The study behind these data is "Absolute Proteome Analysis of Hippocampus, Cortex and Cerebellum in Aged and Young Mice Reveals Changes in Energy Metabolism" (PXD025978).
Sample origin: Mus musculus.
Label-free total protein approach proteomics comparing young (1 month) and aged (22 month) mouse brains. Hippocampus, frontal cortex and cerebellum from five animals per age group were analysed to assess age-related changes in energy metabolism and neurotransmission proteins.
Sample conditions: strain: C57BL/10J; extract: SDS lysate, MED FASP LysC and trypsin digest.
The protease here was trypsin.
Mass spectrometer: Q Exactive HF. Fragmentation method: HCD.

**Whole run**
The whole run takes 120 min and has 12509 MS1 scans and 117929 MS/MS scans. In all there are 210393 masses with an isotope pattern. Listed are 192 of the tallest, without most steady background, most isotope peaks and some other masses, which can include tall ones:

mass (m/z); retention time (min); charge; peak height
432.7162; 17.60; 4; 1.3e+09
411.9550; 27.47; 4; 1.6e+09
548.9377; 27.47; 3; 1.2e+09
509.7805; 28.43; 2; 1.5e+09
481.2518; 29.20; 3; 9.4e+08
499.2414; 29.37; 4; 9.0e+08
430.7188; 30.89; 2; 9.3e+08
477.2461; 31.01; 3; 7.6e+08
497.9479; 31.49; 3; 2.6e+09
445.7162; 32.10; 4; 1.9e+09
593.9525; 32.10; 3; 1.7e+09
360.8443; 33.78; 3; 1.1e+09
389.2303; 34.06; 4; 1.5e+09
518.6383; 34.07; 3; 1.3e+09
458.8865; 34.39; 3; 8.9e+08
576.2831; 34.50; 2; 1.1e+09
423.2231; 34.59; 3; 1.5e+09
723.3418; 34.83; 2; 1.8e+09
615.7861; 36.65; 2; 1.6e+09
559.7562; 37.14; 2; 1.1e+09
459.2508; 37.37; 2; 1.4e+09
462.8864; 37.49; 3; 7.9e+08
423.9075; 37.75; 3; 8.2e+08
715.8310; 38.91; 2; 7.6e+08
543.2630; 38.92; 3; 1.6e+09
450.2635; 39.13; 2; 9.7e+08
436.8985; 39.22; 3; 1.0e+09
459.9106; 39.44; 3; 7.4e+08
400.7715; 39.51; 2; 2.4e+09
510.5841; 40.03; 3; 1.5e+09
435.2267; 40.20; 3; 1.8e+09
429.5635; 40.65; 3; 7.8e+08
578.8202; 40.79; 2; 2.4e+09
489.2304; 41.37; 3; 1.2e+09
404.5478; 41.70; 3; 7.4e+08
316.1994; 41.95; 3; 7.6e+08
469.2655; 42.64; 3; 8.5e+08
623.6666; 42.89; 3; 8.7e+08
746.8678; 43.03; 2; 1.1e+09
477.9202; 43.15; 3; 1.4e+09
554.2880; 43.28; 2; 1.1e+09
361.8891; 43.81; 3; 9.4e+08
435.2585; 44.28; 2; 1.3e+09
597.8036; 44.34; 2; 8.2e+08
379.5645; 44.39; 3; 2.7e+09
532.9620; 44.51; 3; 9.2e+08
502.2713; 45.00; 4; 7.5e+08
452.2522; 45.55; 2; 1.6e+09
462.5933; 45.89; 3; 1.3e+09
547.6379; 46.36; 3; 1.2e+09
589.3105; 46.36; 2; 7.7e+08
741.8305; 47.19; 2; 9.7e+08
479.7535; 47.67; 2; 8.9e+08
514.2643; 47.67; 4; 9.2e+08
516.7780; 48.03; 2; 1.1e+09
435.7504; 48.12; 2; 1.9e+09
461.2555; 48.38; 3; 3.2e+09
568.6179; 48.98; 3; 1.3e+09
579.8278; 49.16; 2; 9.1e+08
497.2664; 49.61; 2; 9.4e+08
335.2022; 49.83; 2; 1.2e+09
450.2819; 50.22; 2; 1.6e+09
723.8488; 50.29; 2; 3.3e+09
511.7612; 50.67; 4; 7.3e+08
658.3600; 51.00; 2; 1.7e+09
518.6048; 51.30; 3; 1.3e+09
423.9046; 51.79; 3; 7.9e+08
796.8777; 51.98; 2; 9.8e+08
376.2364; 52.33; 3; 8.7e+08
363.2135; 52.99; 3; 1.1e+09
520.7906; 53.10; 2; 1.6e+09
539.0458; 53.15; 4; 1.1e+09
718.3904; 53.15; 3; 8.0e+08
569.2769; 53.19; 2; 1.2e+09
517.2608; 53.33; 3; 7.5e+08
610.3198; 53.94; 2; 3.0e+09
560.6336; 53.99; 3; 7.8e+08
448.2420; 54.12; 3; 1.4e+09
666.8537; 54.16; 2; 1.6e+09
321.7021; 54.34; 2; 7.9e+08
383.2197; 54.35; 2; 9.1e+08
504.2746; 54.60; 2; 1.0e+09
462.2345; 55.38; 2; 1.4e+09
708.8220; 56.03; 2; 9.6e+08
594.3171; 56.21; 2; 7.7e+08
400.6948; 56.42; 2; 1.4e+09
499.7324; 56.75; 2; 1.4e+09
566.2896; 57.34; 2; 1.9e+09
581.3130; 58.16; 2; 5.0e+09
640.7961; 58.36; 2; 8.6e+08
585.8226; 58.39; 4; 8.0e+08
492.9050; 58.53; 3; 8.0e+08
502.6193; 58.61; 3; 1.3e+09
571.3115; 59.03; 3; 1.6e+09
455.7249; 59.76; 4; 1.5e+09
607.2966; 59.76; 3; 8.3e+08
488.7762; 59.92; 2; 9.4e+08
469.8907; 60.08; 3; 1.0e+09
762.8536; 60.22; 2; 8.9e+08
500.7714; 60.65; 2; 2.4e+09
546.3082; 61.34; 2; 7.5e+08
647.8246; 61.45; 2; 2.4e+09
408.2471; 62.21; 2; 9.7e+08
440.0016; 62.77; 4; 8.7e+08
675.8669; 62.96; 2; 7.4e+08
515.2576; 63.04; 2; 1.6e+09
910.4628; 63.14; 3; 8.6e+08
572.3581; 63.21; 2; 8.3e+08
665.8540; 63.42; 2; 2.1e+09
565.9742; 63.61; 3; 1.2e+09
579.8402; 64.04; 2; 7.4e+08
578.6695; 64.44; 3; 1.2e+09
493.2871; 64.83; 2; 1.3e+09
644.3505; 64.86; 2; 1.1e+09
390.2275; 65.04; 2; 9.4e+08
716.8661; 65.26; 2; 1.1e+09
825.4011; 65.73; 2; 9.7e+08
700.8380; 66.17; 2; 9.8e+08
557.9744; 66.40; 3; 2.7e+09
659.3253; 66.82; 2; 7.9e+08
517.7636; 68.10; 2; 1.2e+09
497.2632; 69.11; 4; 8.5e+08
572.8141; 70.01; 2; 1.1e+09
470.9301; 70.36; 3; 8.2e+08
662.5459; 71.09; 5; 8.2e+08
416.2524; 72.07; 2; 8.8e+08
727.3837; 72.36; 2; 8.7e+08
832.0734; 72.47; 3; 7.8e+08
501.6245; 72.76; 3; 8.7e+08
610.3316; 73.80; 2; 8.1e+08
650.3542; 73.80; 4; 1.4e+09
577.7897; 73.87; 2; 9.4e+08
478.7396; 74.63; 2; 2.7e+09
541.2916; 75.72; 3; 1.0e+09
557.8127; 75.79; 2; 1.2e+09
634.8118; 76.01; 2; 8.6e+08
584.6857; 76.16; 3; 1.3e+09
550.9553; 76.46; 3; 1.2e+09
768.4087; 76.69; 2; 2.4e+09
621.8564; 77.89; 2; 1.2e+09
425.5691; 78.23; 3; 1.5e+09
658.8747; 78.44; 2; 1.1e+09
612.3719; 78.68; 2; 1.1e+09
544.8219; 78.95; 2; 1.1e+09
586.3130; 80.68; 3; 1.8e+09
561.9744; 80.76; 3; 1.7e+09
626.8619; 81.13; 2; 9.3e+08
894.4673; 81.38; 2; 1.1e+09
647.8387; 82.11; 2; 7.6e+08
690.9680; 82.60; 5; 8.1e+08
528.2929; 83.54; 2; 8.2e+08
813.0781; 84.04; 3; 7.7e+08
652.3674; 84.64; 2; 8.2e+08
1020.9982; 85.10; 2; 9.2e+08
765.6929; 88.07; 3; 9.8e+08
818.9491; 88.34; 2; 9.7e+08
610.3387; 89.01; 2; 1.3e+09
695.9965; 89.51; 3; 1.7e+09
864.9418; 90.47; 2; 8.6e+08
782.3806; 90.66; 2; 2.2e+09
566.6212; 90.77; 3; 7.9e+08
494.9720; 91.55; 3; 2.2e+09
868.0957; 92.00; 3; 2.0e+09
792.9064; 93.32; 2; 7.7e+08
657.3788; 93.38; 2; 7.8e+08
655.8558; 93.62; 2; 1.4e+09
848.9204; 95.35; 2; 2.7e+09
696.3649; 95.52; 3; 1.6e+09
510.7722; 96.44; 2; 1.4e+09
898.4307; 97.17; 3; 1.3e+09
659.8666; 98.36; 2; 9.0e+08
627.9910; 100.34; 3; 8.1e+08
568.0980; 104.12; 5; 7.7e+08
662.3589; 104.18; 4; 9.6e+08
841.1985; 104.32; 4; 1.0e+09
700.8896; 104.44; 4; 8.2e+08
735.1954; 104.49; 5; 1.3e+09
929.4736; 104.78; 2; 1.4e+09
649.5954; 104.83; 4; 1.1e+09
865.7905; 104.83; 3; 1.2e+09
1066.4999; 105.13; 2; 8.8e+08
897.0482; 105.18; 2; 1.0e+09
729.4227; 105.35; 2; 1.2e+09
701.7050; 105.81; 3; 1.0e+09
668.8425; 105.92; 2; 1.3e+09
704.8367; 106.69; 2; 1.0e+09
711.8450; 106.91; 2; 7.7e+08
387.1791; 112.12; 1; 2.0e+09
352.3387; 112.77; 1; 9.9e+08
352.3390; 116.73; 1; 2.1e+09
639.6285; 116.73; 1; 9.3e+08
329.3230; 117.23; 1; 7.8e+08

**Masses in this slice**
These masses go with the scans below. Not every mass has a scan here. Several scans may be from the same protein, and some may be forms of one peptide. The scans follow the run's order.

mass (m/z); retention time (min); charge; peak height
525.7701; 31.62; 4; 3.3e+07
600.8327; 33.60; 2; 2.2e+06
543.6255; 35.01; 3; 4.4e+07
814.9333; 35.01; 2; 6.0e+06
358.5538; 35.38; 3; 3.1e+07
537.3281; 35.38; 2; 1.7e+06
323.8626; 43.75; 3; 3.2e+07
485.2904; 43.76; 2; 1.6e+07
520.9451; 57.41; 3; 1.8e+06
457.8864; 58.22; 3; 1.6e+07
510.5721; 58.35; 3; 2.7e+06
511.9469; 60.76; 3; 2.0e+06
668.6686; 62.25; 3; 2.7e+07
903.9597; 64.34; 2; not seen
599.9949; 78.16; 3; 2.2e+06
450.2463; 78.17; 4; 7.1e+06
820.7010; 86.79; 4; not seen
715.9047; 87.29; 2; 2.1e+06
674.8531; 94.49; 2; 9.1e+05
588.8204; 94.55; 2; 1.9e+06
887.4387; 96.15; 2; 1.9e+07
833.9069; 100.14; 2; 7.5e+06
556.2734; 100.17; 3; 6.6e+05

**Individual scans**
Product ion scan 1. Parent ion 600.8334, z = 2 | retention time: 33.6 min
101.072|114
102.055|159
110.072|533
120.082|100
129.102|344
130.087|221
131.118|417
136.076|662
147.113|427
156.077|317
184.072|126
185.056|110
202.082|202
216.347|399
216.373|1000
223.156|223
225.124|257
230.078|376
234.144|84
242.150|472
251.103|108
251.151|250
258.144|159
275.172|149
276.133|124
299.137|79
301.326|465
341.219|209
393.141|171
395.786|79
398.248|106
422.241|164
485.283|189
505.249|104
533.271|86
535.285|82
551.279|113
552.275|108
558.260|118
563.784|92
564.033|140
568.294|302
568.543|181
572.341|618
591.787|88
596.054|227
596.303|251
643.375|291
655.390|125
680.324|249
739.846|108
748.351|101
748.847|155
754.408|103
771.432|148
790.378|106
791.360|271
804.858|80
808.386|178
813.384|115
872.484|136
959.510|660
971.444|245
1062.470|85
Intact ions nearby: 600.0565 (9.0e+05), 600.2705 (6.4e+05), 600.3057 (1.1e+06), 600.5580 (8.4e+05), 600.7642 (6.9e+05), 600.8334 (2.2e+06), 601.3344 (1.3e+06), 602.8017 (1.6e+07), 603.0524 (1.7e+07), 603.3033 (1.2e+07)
Fragment annotation:
ion	m/z
y1+ +K	147.113
y2+ +Q	275.172
y5+ +PSL	572.341
y6+ +A	643.375
y7+ +Q	771.432
y8+ +T	872.484
y9+ +S	959.510
b2+ +LQ	242.150
y1-H2O+	129.102
y1-NH3+	130.087
y2-NH3+	258.144
y7-NH3+	754.408
y10-H2O++	535.285
b2-NH3+	225.124
imm(Q)	101.072
Candidates:
1) LQSTQAPSLQK, confident
Source protein: Sorting nexin-13 (Snx13, Q6PHS6)
Likely co-fragmented peptide: NDYQEEFQK [z=2] - b2+ 230.078, b3+ 393.141, y3+ 422.241, y4+ 551.279, y5+ 680.324, y6+ 808.386, y7+ 971.444

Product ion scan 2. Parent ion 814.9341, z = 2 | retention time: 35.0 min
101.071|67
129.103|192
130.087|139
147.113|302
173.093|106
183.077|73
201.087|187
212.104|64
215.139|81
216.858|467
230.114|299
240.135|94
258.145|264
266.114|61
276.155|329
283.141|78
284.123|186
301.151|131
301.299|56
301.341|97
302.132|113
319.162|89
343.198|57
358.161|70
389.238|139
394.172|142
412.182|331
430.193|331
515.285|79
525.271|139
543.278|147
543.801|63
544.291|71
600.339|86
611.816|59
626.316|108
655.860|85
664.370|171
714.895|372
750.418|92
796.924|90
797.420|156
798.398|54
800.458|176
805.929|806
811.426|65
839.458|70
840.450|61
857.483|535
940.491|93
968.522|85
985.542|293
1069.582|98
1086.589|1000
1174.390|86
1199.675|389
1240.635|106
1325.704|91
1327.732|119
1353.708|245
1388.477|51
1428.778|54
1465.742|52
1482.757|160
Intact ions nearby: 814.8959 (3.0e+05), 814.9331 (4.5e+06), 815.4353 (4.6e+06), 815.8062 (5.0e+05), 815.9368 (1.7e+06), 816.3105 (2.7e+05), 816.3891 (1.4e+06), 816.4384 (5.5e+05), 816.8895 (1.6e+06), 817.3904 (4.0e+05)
Fragment annotation:
ion	m/z
y1+ +K	147.113
y2+ +E	276.155
y3+ +I	389.238
y7+	800.458
y8+ +G	857.483
y9+ +Q	985.542
y10+ +T	1086.589
y10++	543.801
y11+ +I	1199.675
y11++	600.339
y12+ +Q	1327.732
y12++	664.370
y13+ +T	1428.778
y13++	714.895
y14++ +A	750.418
b2+ +EA	201.087
b3+ +T	302.132
b4+ +Q	430.193
b5+ +I	543.278
b12+	1240.635
b13+ +I	1353.708
b14+ +E	1482.757
y1-H2O+	129.103
y1-NH3+	130.087
y2-H2O+	258.145
y8-NH3+	840.450
y9-NH3+	968.522
y12-NH3++	655.860
b2-H2O+	183.077
b3-H2O+	284.123
b4-H2O+	412.182
b5-H2O+	525.271
b6-H2O+	626.316
b12-H2O++	611.816
b14-NH3+	1465.742
a2+	173.093
a5+	515.285
p-H2O++	805.929
internal TQ-H2O	212.104
internal IT	215.139
internal TQ	230.114
internal QGP	283.141
internal ATQ	301.151
internal TQI	343.198
imm(Q)	101.071
Candidates:
1) EATQITQGPRSAIEK, confident
Source protein: Neural cell adhesion molecule L1 (L1cam, P11627)

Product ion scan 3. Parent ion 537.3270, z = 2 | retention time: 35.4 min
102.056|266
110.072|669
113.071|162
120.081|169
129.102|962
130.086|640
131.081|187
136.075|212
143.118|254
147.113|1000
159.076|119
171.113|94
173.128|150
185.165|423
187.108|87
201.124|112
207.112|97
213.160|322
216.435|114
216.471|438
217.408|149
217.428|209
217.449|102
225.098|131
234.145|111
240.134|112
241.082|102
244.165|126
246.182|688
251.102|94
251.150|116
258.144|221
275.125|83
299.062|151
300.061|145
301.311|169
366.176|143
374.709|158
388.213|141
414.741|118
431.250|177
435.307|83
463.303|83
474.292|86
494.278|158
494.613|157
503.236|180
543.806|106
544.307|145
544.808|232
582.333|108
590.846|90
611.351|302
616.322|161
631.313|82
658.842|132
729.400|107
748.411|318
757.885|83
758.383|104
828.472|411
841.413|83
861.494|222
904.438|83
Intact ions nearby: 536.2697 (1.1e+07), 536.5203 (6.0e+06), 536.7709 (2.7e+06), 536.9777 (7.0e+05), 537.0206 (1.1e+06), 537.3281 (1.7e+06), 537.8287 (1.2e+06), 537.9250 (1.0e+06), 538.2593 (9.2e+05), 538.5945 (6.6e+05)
Fragment annotation:
ion	m/z
y1+ +K	147.113
y2+ +V	246.182
y4+ +LD	474.292
y5+ +H	611.351
y6+ +H	748.411
y6++	374.709
y7+ +L	861.494
y7++	431.250
b2+ +VL	213.160
b4+ +LH	463.303
b7+ +HLD	828.472
b7++	414.741
y1-H2O+	129.102
y1-NH3+	130.086
a2+	185.165
a4+	435.307
internal LH	251.150
internal HH	275.125
internal HLD	366.176
internal HHLD	503.236
imm(H)	110.072
Candidates:
1) VLLHHLDVK, confident
Source protein: Neural cell adhesion molecule L1 (L1cam, P11627)

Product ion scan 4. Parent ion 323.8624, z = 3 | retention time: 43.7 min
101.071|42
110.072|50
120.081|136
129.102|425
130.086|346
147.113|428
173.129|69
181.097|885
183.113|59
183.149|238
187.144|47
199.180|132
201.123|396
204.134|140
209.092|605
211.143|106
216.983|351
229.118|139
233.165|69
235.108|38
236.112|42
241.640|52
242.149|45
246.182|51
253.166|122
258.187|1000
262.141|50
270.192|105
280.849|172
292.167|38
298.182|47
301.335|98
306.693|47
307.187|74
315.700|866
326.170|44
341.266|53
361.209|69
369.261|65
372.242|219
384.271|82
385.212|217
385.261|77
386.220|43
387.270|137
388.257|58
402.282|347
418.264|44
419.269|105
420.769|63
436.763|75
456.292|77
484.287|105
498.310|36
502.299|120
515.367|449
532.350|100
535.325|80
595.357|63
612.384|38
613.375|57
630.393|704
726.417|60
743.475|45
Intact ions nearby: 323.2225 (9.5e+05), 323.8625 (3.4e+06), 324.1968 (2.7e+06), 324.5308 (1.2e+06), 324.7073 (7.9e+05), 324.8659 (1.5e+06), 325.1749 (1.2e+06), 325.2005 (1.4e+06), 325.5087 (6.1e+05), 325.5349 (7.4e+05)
Fragment annotation:
ion	m/z
y1+ +K	147.113
y2+ +V	246.182
y3+ +R	402.282
y4+ +L	515.367
y4++	258.187
y5+ +D	630.393
y5++	315.700
y6+ +I	743.475
y6++	372.242
y7++ +P	420.769
y7+++	280.849
y1-H2O+	129.102
y1-NH3+	130.086
y3-H2O+	384.271
y5-H2O+	612.384
y5-H2O++	306.693
y5-NH3++	307.187
b2-H2O+	209.092
internal PI-CO	183.149
internal ID-CO	201.123
internal PI	211.143
internal ID	229.118
internal LR	270.192
internal PID	326.170
internal LRV	369.261
internal DLRV	484.287
internal PIDLR	595.357
Candidates:
1) EPIDLRVK, confident
Source protein: Neural cell adhesion molecule L1 (L1cam, P11627)

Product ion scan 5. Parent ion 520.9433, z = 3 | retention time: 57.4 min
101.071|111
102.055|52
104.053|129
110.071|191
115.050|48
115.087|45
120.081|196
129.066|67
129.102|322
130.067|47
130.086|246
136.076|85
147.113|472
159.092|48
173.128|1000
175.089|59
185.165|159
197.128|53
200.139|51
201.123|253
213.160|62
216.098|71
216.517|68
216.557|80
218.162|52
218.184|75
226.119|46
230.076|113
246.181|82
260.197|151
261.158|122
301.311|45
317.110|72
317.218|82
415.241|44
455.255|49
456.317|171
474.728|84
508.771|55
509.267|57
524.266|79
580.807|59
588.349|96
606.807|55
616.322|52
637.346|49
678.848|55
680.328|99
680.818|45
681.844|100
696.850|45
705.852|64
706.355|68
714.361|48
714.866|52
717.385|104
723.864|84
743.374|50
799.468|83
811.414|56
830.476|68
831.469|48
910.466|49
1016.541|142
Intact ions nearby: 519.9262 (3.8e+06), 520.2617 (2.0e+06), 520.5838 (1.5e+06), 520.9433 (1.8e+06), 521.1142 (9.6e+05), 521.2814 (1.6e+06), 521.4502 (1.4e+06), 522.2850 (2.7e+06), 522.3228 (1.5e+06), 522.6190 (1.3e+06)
Fragment annotation:
ion	m/z
y1+ +K	147.113
y5+	588.349
y6+ +E	717.385
y7+ +L	830.476
y9+ +GE	1016.541
y9++	508.771
b2+ +LS	201.123
y1-H2O+	129.102
y1-NH3+	130.086
y13-H2O++	714.361
y13-NH3++	714.866
a2+	173.128
internal SDN	317.110
imm(E)	102.055
Candidates:
1) LSDNIGELEAVRDK selected as M+2, probable
Source protein: Sorting nexin-13 (Snx13, Q6PHS6)

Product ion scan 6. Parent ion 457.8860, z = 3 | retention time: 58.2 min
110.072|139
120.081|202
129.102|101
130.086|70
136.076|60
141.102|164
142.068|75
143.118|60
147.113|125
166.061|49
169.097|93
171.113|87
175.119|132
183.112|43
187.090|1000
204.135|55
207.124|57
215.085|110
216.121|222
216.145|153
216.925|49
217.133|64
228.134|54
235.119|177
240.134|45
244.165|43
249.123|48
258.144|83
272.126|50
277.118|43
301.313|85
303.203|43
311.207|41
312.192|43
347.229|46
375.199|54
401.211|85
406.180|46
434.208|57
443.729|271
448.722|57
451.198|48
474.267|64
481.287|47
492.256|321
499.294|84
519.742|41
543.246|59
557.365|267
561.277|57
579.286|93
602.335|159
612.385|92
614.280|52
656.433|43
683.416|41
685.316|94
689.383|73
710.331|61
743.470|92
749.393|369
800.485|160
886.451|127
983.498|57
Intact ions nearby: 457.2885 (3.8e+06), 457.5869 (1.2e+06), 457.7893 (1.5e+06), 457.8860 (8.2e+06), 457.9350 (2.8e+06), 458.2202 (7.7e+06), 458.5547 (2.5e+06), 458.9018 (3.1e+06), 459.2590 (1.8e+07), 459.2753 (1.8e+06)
Fragment annotation:
ion	m/z
y1+ +R	175.119
y4+ +CGA	406.180
y5+ +H	543.246
y5++	272.126
y6+ +A	614.280
y7+ +A	685.316
y12+++	434.208
b2+ +AP	169.097
y10-H2O++	519.742
a2+	141.102
imm(H)	110.072
imm(F)	120.081
Candidates:
1) APFEEIAAHCGAR, confident
Source protein: Protein EFR3 homolog B (Efr3b, Q6ZQ18)
Likely co-fragmented peptide: LGSVPLTVK [z=2] - y1+ 147.113, b2+ 171.113, b3+ 258.144, y3+ 347.229, y5+ 557.365, y6+ 656.433, y8+ 800.485

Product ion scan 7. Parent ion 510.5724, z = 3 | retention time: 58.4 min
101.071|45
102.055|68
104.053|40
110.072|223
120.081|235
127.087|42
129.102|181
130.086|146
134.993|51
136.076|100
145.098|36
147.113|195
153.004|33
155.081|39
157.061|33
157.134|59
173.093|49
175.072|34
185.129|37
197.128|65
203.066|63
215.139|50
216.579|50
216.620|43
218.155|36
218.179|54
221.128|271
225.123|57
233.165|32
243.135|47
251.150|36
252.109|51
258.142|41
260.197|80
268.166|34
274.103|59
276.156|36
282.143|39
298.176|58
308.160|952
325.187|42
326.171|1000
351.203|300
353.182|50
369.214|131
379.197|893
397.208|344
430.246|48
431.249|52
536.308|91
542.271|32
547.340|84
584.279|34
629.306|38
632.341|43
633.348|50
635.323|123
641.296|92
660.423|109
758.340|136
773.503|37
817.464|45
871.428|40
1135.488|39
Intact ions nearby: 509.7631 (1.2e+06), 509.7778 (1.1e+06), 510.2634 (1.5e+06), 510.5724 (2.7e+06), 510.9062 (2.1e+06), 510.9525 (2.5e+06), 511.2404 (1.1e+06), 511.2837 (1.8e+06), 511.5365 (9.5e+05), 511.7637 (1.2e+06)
Fragment annotation:
ion	m/z
y1+ +K	147.113
y2+ +E	276.156
y4+ +FL	536.308
y5++ +D	326.171
y9++	584.279
y10++ +N	641.296
y1-H2O+	129.102
y1-NH3+	130.086
y2-H2O+	258.142
a2+	221.128
imm(E)	102.055
imm(M)	104.053
imm(F)	120.081
Candidates:
1) TFNNMDRDFLEK, confident
Source protein: Sorting nexin-13 (Snx13, Q6PHS6)
Likely co-fragmented peptide: NREAASELLMRLK [z=3] - y2+ 260.197, b5+ 542.271, y4+ 547.340, y5+ 660.423, b7+ 758.340, y6+ 773.503, b8+ 871.428

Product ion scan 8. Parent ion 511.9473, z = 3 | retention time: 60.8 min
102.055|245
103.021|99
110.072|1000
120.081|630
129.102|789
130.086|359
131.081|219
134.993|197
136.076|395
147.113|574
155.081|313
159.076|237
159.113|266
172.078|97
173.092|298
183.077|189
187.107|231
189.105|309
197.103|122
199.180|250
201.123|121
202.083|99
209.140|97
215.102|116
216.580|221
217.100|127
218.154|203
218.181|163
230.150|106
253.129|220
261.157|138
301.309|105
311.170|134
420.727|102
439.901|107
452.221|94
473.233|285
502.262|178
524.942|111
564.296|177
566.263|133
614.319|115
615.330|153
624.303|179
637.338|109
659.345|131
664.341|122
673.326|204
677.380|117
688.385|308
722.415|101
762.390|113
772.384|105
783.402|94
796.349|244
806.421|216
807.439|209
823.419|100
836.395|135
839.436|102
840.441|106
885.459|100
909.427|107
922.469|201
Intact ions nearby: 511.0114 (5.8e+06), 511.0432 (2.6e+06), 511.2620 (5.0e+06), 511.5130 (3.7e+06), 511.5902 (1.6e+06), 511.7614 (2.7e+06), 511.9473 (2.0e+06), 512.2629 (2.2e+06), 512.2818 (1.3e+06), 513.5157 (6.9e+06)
Fragment annotation:
ion	m/z
y1+ +K	147.113
y3++ +VA	159.113
y7+	823.419
y12++	688.385
b2+ +AS	159.076
y1-H2O+	129.102
y1-NH3+	130.086
y2-NH3+	201.123
a2+	131.081
imm(Y)	136.076
Candidates:
1) ASPRVTVDDYLVAK, possible
Source protein: Sorting nexin-13 (Snx13, Q6PHS6), if the peptide is right

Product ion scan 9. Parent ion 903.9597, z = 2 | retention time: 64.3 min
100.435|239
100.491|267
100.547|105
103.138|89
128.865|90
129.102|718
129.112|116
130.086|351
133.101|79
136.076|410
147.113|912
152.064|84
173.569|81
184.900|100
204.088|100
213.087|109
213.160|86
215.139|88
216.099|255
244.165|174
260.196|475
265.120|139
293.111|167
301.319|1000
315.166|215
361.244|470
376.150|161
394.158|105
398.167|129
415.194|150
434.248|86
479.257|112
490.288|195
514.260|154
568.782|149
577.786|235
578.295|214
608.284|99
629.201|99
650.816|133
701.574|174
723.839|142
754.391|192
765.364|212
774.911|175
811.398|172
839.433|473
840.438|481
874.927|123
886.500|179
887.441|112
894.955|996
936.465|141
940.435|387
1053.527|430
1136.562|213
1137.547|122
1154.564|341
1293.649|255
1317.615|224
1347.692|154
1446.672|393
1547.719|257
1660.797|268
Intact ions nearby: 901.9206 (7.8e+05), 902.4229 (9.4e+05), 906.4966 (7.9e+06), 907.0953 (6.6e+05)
Fragment annotation:
ion	m/z
y1+ +K	147.113
y2+ +L	260.196
y3+ +T	361.244
y4+ +E	490.288
y6+ +TY	754.391
y7++ +I	434.248
y11+	1293.649
y13++ +RV	774.911
y14++ +E	839.433
b3+ +EER	415.194
b4+ +V	514.260
b7+ +PAE	811.398
b8+ +E	940.435
b9+ +I	1053.527
b10+ +T	1154.564
b10++	577.786
b11+ +Y	1317.615
b12+ +E	1446.672
b12++	723.839
b13+ +T	1547.719
b14+ +L	1660.797
y1-H2O+	129.102
y1-NH3+	130.086
b3-NH3+	398.167
b10-H2O+	1136.562
b10-NH3+	1137.547
b10-H2O++	568.782
b11-NH3++	650.816
b13-H2O++	765.364
p-H2O++	894.955
internal IT	215.139
internal TY	265.120
internal YE	293.111
internal TYE-H2O	376.150
internal TYE	394.158
imm(R)	129.112
imm(Y)	136.076
Candidates:
1) EERVPAEEITYETLK, confident
Source protein: Protein EFR3 homolog B (Efr3b, Q6ZQ18)

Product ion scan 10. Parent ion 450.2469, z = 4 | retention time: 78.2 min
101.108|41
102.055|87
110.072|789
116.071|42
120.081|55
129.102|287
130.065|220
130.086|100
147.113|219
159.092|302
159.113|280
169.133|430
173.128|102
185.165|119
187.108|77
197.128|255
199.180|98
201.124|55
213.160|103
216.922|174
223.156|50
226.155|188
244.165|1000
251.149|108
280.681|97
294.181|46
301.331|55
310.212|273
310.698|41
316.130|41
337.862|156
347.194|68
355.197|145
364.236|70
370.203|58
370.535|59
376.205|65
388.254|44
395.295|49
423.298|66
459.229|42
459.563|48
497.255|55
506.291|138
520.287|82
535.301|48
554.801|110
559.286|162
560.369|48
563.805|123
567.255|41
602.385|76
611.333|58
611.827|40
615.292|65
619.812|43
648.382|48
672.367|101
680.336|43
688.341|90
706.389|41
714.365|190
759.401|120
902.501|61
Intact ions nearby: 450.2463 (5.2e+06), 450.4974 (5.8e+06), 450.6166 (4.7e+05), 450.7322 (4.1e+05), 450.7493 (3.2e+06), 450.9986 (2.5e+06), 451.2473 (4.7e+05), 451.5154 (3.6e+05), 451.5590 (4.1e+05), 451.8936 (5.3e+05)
Fragment annotation:
ion	m/z
y1+ +K	147.113
y2+ +P	244.165
y3++ +E	187.108
y4+ +W	559.286
y5+ +L	672.367
y6+ +S	759.401
y10++	619.812
y11++ +H	688.341
y11+++	459.229
b2+ +PV	197.128
b3+ +L	310.212
b4+ +I	423.298
b5++ +H	280.681
b8+ +LDN	902.501
b9++ +H	520.287
b9+++	347.194
b10++ +S	563.805
b10+++	376.205
y1-H2O+	129.102
y1-NH3+	130.086
y2-H2O+	226.155
y3-H2O+	355.197
b10-H2O++	554.801
b11-NH3++	611.827
a2+	169.133
internal SL-CO	173.128
internal VL-CO	185.165
internal SL	201.124
internal VL	213.160
internal IH-CO	223.156
internal IH	251.149
internal WE	316.130
internal LIH	364.236
imm(K)	101.108
imm(E)	102.055
imm(H)	110.072
imm(W)	159.092
y11+++ M+1	459.563
Candidates:
1) PVLIHLDNHSLWEPK, confident
Source protein: Protein EFR3 homolog B (Efr3b, Q6ZQ18)

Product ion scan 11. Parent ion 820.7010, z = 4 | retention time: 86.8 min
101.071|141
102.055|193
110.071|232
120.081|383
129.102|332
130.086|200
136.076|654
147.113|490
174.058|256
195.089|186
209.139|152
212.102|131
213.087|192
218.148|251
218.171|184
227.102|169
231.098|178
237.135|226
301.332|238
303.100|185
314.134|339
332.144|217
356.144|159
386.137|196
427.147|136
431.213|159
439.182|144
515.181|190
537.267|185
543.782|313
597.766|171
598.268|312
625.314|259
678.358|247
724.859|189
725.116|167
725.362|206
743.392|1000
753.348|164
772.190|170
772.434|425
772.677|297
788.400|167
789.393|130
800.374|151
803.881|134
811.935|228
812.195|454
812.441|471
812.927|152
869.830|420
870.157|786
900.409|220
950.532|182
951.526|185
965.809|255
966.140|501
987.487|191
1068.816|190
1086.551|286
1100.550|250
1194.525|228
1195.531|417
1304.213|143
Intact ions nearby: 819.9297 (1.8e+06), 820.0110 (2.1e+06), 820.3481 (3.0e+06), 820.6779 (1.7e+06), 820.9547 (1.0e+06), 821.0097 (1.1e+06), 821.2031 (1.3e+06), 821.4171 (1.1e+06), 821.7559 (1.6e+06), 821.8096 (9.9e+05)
Fragment annotation:
ion	m/z
y1+ +K	147.113
y23++	1304.213
y23+++	869.830
y25+++ +LE	950.532
b2+ +GH	195.089
b3+ +H	332.144
b4+ +V	431.213
y1-H2O+	129.102
y1-NH3+	130.086
b3-H2O+	314.134
imm(Q)	101.071
imm(E)	102.055
imm(H)	110.071
imm(F)	120.081
y23+++ M+1	870.157
Candidates:
1) GHHVLEPPVITEQSPRRLVVFPTDDISLK, possible
Source protein: Neural cell adhesion molecule L1 (L1cam, P11627), if the peptide is right

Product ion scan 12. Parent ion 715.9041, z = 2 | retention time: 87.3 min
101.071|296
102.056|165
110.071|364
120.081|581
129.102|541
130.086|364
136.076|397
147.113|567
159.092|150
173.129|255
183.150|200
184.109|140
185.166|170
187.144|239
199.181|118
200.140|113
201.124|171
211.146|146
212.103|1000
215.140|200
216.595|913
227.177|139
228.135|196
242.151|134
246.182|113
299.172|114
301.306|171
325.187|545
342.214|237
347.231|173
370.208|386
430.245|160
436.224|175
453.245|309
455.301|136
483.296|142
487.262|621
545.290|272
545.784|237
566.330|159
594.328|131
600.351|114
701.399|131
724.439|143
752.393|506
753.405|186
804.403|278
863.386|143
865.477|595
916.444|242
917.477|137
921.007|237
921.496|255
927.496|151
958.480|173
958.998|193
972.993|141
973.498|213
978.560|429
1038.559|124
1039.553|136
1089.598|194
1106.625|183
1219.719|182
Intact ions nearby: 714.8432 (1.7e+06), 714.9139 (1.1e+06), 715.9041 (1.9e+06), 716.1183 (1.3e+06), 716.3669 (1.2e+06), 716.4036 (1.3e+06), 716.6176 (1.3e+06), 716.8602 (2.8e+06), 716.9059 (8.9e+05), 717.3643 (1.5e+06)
Fragment annotation:
ion	m/z
y1+ +K	147.113
y2+ +V	246.182
y5+ +NSF	594.328
y7+ +GT	752.393
y8+ +L	865.477
y9+ +I	978.560
y10+ +Q	1106.625
b2+ +PN	212.103
b3+ +L	325.187
b4+ +Q	453.245
b5+ +I	566.330
b10+	1038.559
y1-H2O+	129.102
y1-NH3+	130.086
y10-NH3+	1089.598
b4-NH3+	436.224
a2+	184.109
imm(Q)	101.071
imm(F)	120.081
Candidates:
1) PNLQILGTNSFVK, confident
Source protein: Protein EFR3 homolog B (Efr3b, Q6ZQ18)

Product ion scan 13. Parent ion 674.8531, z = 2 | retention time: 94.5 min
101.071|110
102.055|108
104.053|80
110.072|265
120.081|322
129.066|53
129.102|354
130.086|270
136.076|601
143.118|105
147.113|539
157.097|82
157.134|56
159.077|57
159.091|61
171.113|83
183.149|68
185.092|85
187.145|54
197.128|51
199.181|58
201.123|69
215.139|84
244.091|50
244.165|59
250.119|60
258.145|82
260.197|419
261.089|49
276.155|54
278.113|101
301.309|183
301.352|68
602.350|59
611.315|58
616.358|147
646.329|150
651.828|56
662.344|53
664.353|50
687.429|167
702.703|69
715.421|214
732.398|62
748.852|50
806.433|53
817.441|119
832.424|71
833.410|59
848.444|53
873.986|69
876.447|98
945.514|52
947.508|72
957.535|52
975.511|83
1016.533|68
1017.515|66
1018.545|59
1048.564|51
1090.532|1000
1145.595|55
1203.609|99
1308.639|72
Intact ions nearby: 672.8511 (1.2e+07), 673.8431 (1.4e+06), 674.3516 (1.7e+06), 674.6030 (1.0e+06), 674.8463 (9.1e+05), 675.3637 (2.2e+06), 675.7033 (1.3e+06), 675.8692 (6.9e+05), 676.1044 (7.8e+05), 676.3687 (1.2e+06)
Fragment annotation: none made
Candidates: unidentified

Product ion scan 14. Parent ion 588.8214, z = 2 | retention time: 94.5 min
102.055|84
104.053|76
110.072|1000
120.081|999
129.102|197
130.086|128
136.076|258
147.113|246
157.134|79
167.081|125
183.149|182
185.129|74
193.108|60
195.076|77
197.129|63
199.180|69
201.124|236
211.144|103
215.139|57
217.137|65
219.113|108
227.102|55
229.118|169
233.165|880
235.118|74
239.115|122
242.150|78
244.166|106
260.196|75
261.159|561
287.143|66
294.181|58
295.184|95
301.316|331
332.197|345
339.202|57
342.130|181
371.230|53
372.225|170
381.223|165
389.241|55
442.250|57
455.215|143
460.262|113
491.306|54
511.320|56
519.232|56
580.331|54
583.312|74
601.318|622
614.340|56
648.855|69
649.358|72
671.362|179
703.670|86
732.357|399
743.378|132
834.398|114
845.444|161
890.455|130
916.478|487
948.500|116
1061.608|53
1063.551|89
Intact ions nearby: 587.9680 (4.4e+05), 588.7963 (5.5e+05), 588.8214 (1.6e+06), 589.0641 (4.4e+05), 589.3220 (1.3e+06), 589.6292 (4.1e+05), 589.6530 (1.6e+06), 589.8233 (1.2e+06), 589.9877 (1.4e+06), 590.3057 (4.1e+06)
Fragment annotation:
ion	m/z
y1+ +K	147.113
y2+ +L	260.196
y3+ +E	389.241
y5+ +PD	601.318
y6+ +M	732.357
y7+ +I	845.444
y8+ +A	916.478
y9+ +F	1063.551
b2+ +LF	261.159
b3+ +A	332.197
y1-H2O+	129.102
y1-NH3+	130.086
y3-H2O+	371.230
y5-H2O+	583.312
a2+	233.165
internal AI-CO	157.134
internal AI	185.129
internal FA	219.113
internal PDE	342.130
internal PDEL	455.215
imm(E)	102.055
imm(M)	104.053
imm(F)	120.081
Candidates:
1) LFAIMPDELK, confident
Source protein: Sorting nexin-13 (Snx13, Q6PHS6)

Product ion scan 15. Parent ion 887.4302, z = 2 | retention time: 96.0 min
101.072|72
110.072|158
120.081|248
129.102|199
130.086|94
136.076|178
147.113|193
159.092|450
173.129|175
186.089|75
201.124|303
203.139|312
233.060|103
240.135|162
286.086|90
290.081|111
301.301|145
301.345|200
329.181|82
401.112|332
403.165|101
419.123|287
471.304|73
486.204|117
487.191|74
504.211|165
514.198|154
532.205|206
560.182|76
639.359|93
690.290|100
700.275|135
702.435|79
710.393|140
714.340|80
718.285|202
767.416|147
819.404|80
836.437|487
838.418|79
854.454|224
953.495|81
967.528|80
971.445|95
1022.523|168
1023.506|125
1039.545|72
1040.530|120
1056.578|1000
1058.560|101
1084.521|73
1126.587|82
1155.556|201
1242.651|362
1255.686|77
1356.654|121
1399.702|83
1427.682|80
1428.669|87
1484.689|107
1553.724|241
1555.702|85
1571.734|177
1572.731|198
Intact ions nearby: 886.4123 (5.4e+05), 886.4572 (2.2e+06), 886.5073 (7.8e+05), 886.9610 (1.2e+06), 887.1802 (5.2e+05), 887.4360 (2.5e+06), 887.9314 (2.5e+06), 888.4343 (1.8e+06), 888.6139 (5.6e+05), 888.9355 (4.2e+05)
Fragment annotation:
ion	m/z
y2+ +IA	203.139
y11+	1056.578
y12+ +W	1242.651
b2+ +EC	233.060
b4+ +AD	419.123
b5+ +L	532.205
b6+ +W	718.285
b8+ +PR	971.445
b9+ +I	1084.521
b10+ +A	1155.556
b12+ +SN	1356.654
b13+ +A	1427.682
b13++	714.340
b14+ +G	1484.689
b15+ +S	1571.734
y4-H2O+	329.181
y11-NH3+	1039.545
b3-H2O+	286.086
b4-H2O+	401.112
b5-H2O+	514.198
b6-H2O+	700.275
b15-H2O+	1553.724
a5+	504.211
a6+	690.290
internal SI-CO	173.129
internal NA	186.089
internal SI	201.124
internal CAD	290.081
internal CADL	403.165
internal PRIASN	639.359
imm(W)	159.092
b15+ M+1	1572.731
Candidates:
1) ECADLWPRIASNAGSIA, confident
Source protein: Large ribosomal subunit protein uL14 (Rpl23, P62830)

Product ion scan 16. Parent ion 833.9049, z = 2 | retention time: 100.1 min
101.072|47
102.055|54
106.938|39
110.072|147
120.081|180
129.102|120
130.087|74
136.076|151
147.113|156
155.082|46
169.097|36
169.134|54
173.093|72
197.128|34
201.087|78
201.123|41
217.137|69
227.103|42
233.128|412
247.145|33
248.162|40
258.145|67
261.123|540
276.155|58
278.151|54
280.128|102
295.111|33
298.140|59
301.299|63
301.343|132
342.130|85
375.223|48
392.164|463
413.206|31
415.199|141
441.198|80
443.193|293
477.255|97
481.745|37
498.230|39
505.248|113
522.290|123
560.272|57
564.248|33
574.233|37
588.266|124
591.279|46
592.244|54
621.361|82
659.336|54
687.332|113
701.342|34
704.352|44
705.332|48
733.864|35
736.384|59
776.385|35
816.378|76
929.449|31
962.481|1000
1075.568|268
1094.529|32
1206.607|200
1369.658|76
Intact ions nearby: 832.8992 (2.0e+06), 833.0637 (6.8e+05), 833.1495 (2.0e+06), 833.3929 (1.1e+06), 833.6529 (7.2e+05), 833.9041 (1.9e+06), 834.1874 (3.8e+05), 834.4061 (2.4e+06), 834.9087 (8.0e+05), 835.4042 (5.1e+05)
Fragment annotation:
ion	m/z
y1+ +K	147.113
y2+ +E	276.155
y3+ +V	375.223
y4+ +F	522.290
y5+ +V	621.361
y6+ +D	736.384
y8+ +PE	962.481
y8++	481.745
y9+ +L	1075.568
y10+ +M	1206.607
y11+ +Y	1369.658
y12++ +P	733.864
b2+ +EA	201.087
b3+ +P	298.140
b5+ +YM	592.244
b6+ +L	705.332
y1-H2O+	129.102
y1-NH3+	130.087
y2-H2O+	258.145
b3-H2O+	280.128
b4-H2O+	443.193
b5-H2O+	574.233
a1+	102.055
a2+	173.093
a5+	564.248
internal AP	169.097
internal PE	227.103
internal PY-CO	233.128
internal VF	247.145
internal PY	261.123
internal YM	295.111
internal PED	342.130
internal PYM	392.164
internal PEDV	441.198
internal PYML	505.248
internal PEDVF	588.266
internal PEDVFV	687.332
imm(F)	120.081
imm(Y)	136.076
Candidates:
1) EAPYMLPEDVFVEK, confident
Source protein: Protein EFR3 homolog B (Efr3b, Q6ZQ18)

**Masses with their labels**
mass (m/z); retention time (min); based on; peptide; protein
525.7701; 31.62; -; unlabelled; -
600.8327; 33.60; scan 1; LQSTQAPSLQK; Snx13
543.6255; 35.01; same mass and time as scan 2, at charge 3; EATQITQGPRSAIEK; L1cam
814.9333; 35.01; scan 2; EATQITQGPRSAIEK; L1cam
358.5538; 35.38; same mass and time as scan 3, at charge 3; VLLHHLDVK; L1cam
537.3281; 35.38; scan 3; VLLHHLDVK; L1cam
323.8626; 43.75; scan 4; EPIDLRVK; L1cam
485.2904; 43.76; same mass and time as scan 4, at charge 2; EPIDLRVK; L1cam
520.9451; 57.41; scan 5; LSDNIGELEAVRDK selected as M+2; Snx13
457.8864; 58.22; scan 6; APFEEIAAHCGAR; Efr3b
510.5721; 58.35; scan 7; TFNNMDRDFLEK; Snx13
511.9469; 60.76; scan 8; ASPRVTVDDYLVAK (uncertain); Snx13, if the peptide is right
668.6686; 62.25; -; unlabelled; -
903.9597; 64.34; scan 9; EERVPAEEITYETLK; Efr3b
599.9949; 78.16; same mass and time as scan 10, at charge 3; PVLIHLDNHSLWEPK; Efr3b
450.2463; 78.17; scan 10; PVLIHLDNHSLWEPK; Efr3b
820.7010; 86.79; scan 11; GHHVLEPPVITEQSPRRLVVFPTDDISLK (uncertain); L1cam, if the peptide is right
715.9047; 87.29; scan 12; PNLQILGTNSFVK; Efr3b
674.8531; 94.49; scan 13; unlabelled; -
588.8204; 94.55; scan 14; LFAIMPDELK; Snx13
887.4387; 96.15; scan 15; ECADLWPRIASNAGSIA; Rpl23
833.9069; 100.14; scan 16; EAPYMLPEDVFVEK; Efr3b
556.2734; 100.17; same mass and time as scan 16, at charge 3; EAPYMLPEDVFVEK; Efr3b

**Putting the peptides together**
- Scans 1, 5, 7 and 14: 4 peptides of Sorting nexin-13 (Snx13, Q6PHS6). These scans cover residues 296-309, 630-641, 870-879 and 946-956 of its 957 residues. Scan 8 may belong here too.
- Scans 2, 3 and 4: 3 peptides of Neural cell adhesion molecule L1 (L1cam, P11627). These scans cover residues 222-229, 515-529 and 1097-1105 of its 1260 residues. Scan 11 may belong here too.
- Scans 6, 9, 10, 12 and 16: 5 peptides of Protein EFR3 homolog B (Efr3b, Q6ZQ18). These scans cover residues 112-124, 254-268, 626-639, 713-727 and 754-766 of its 817 residues.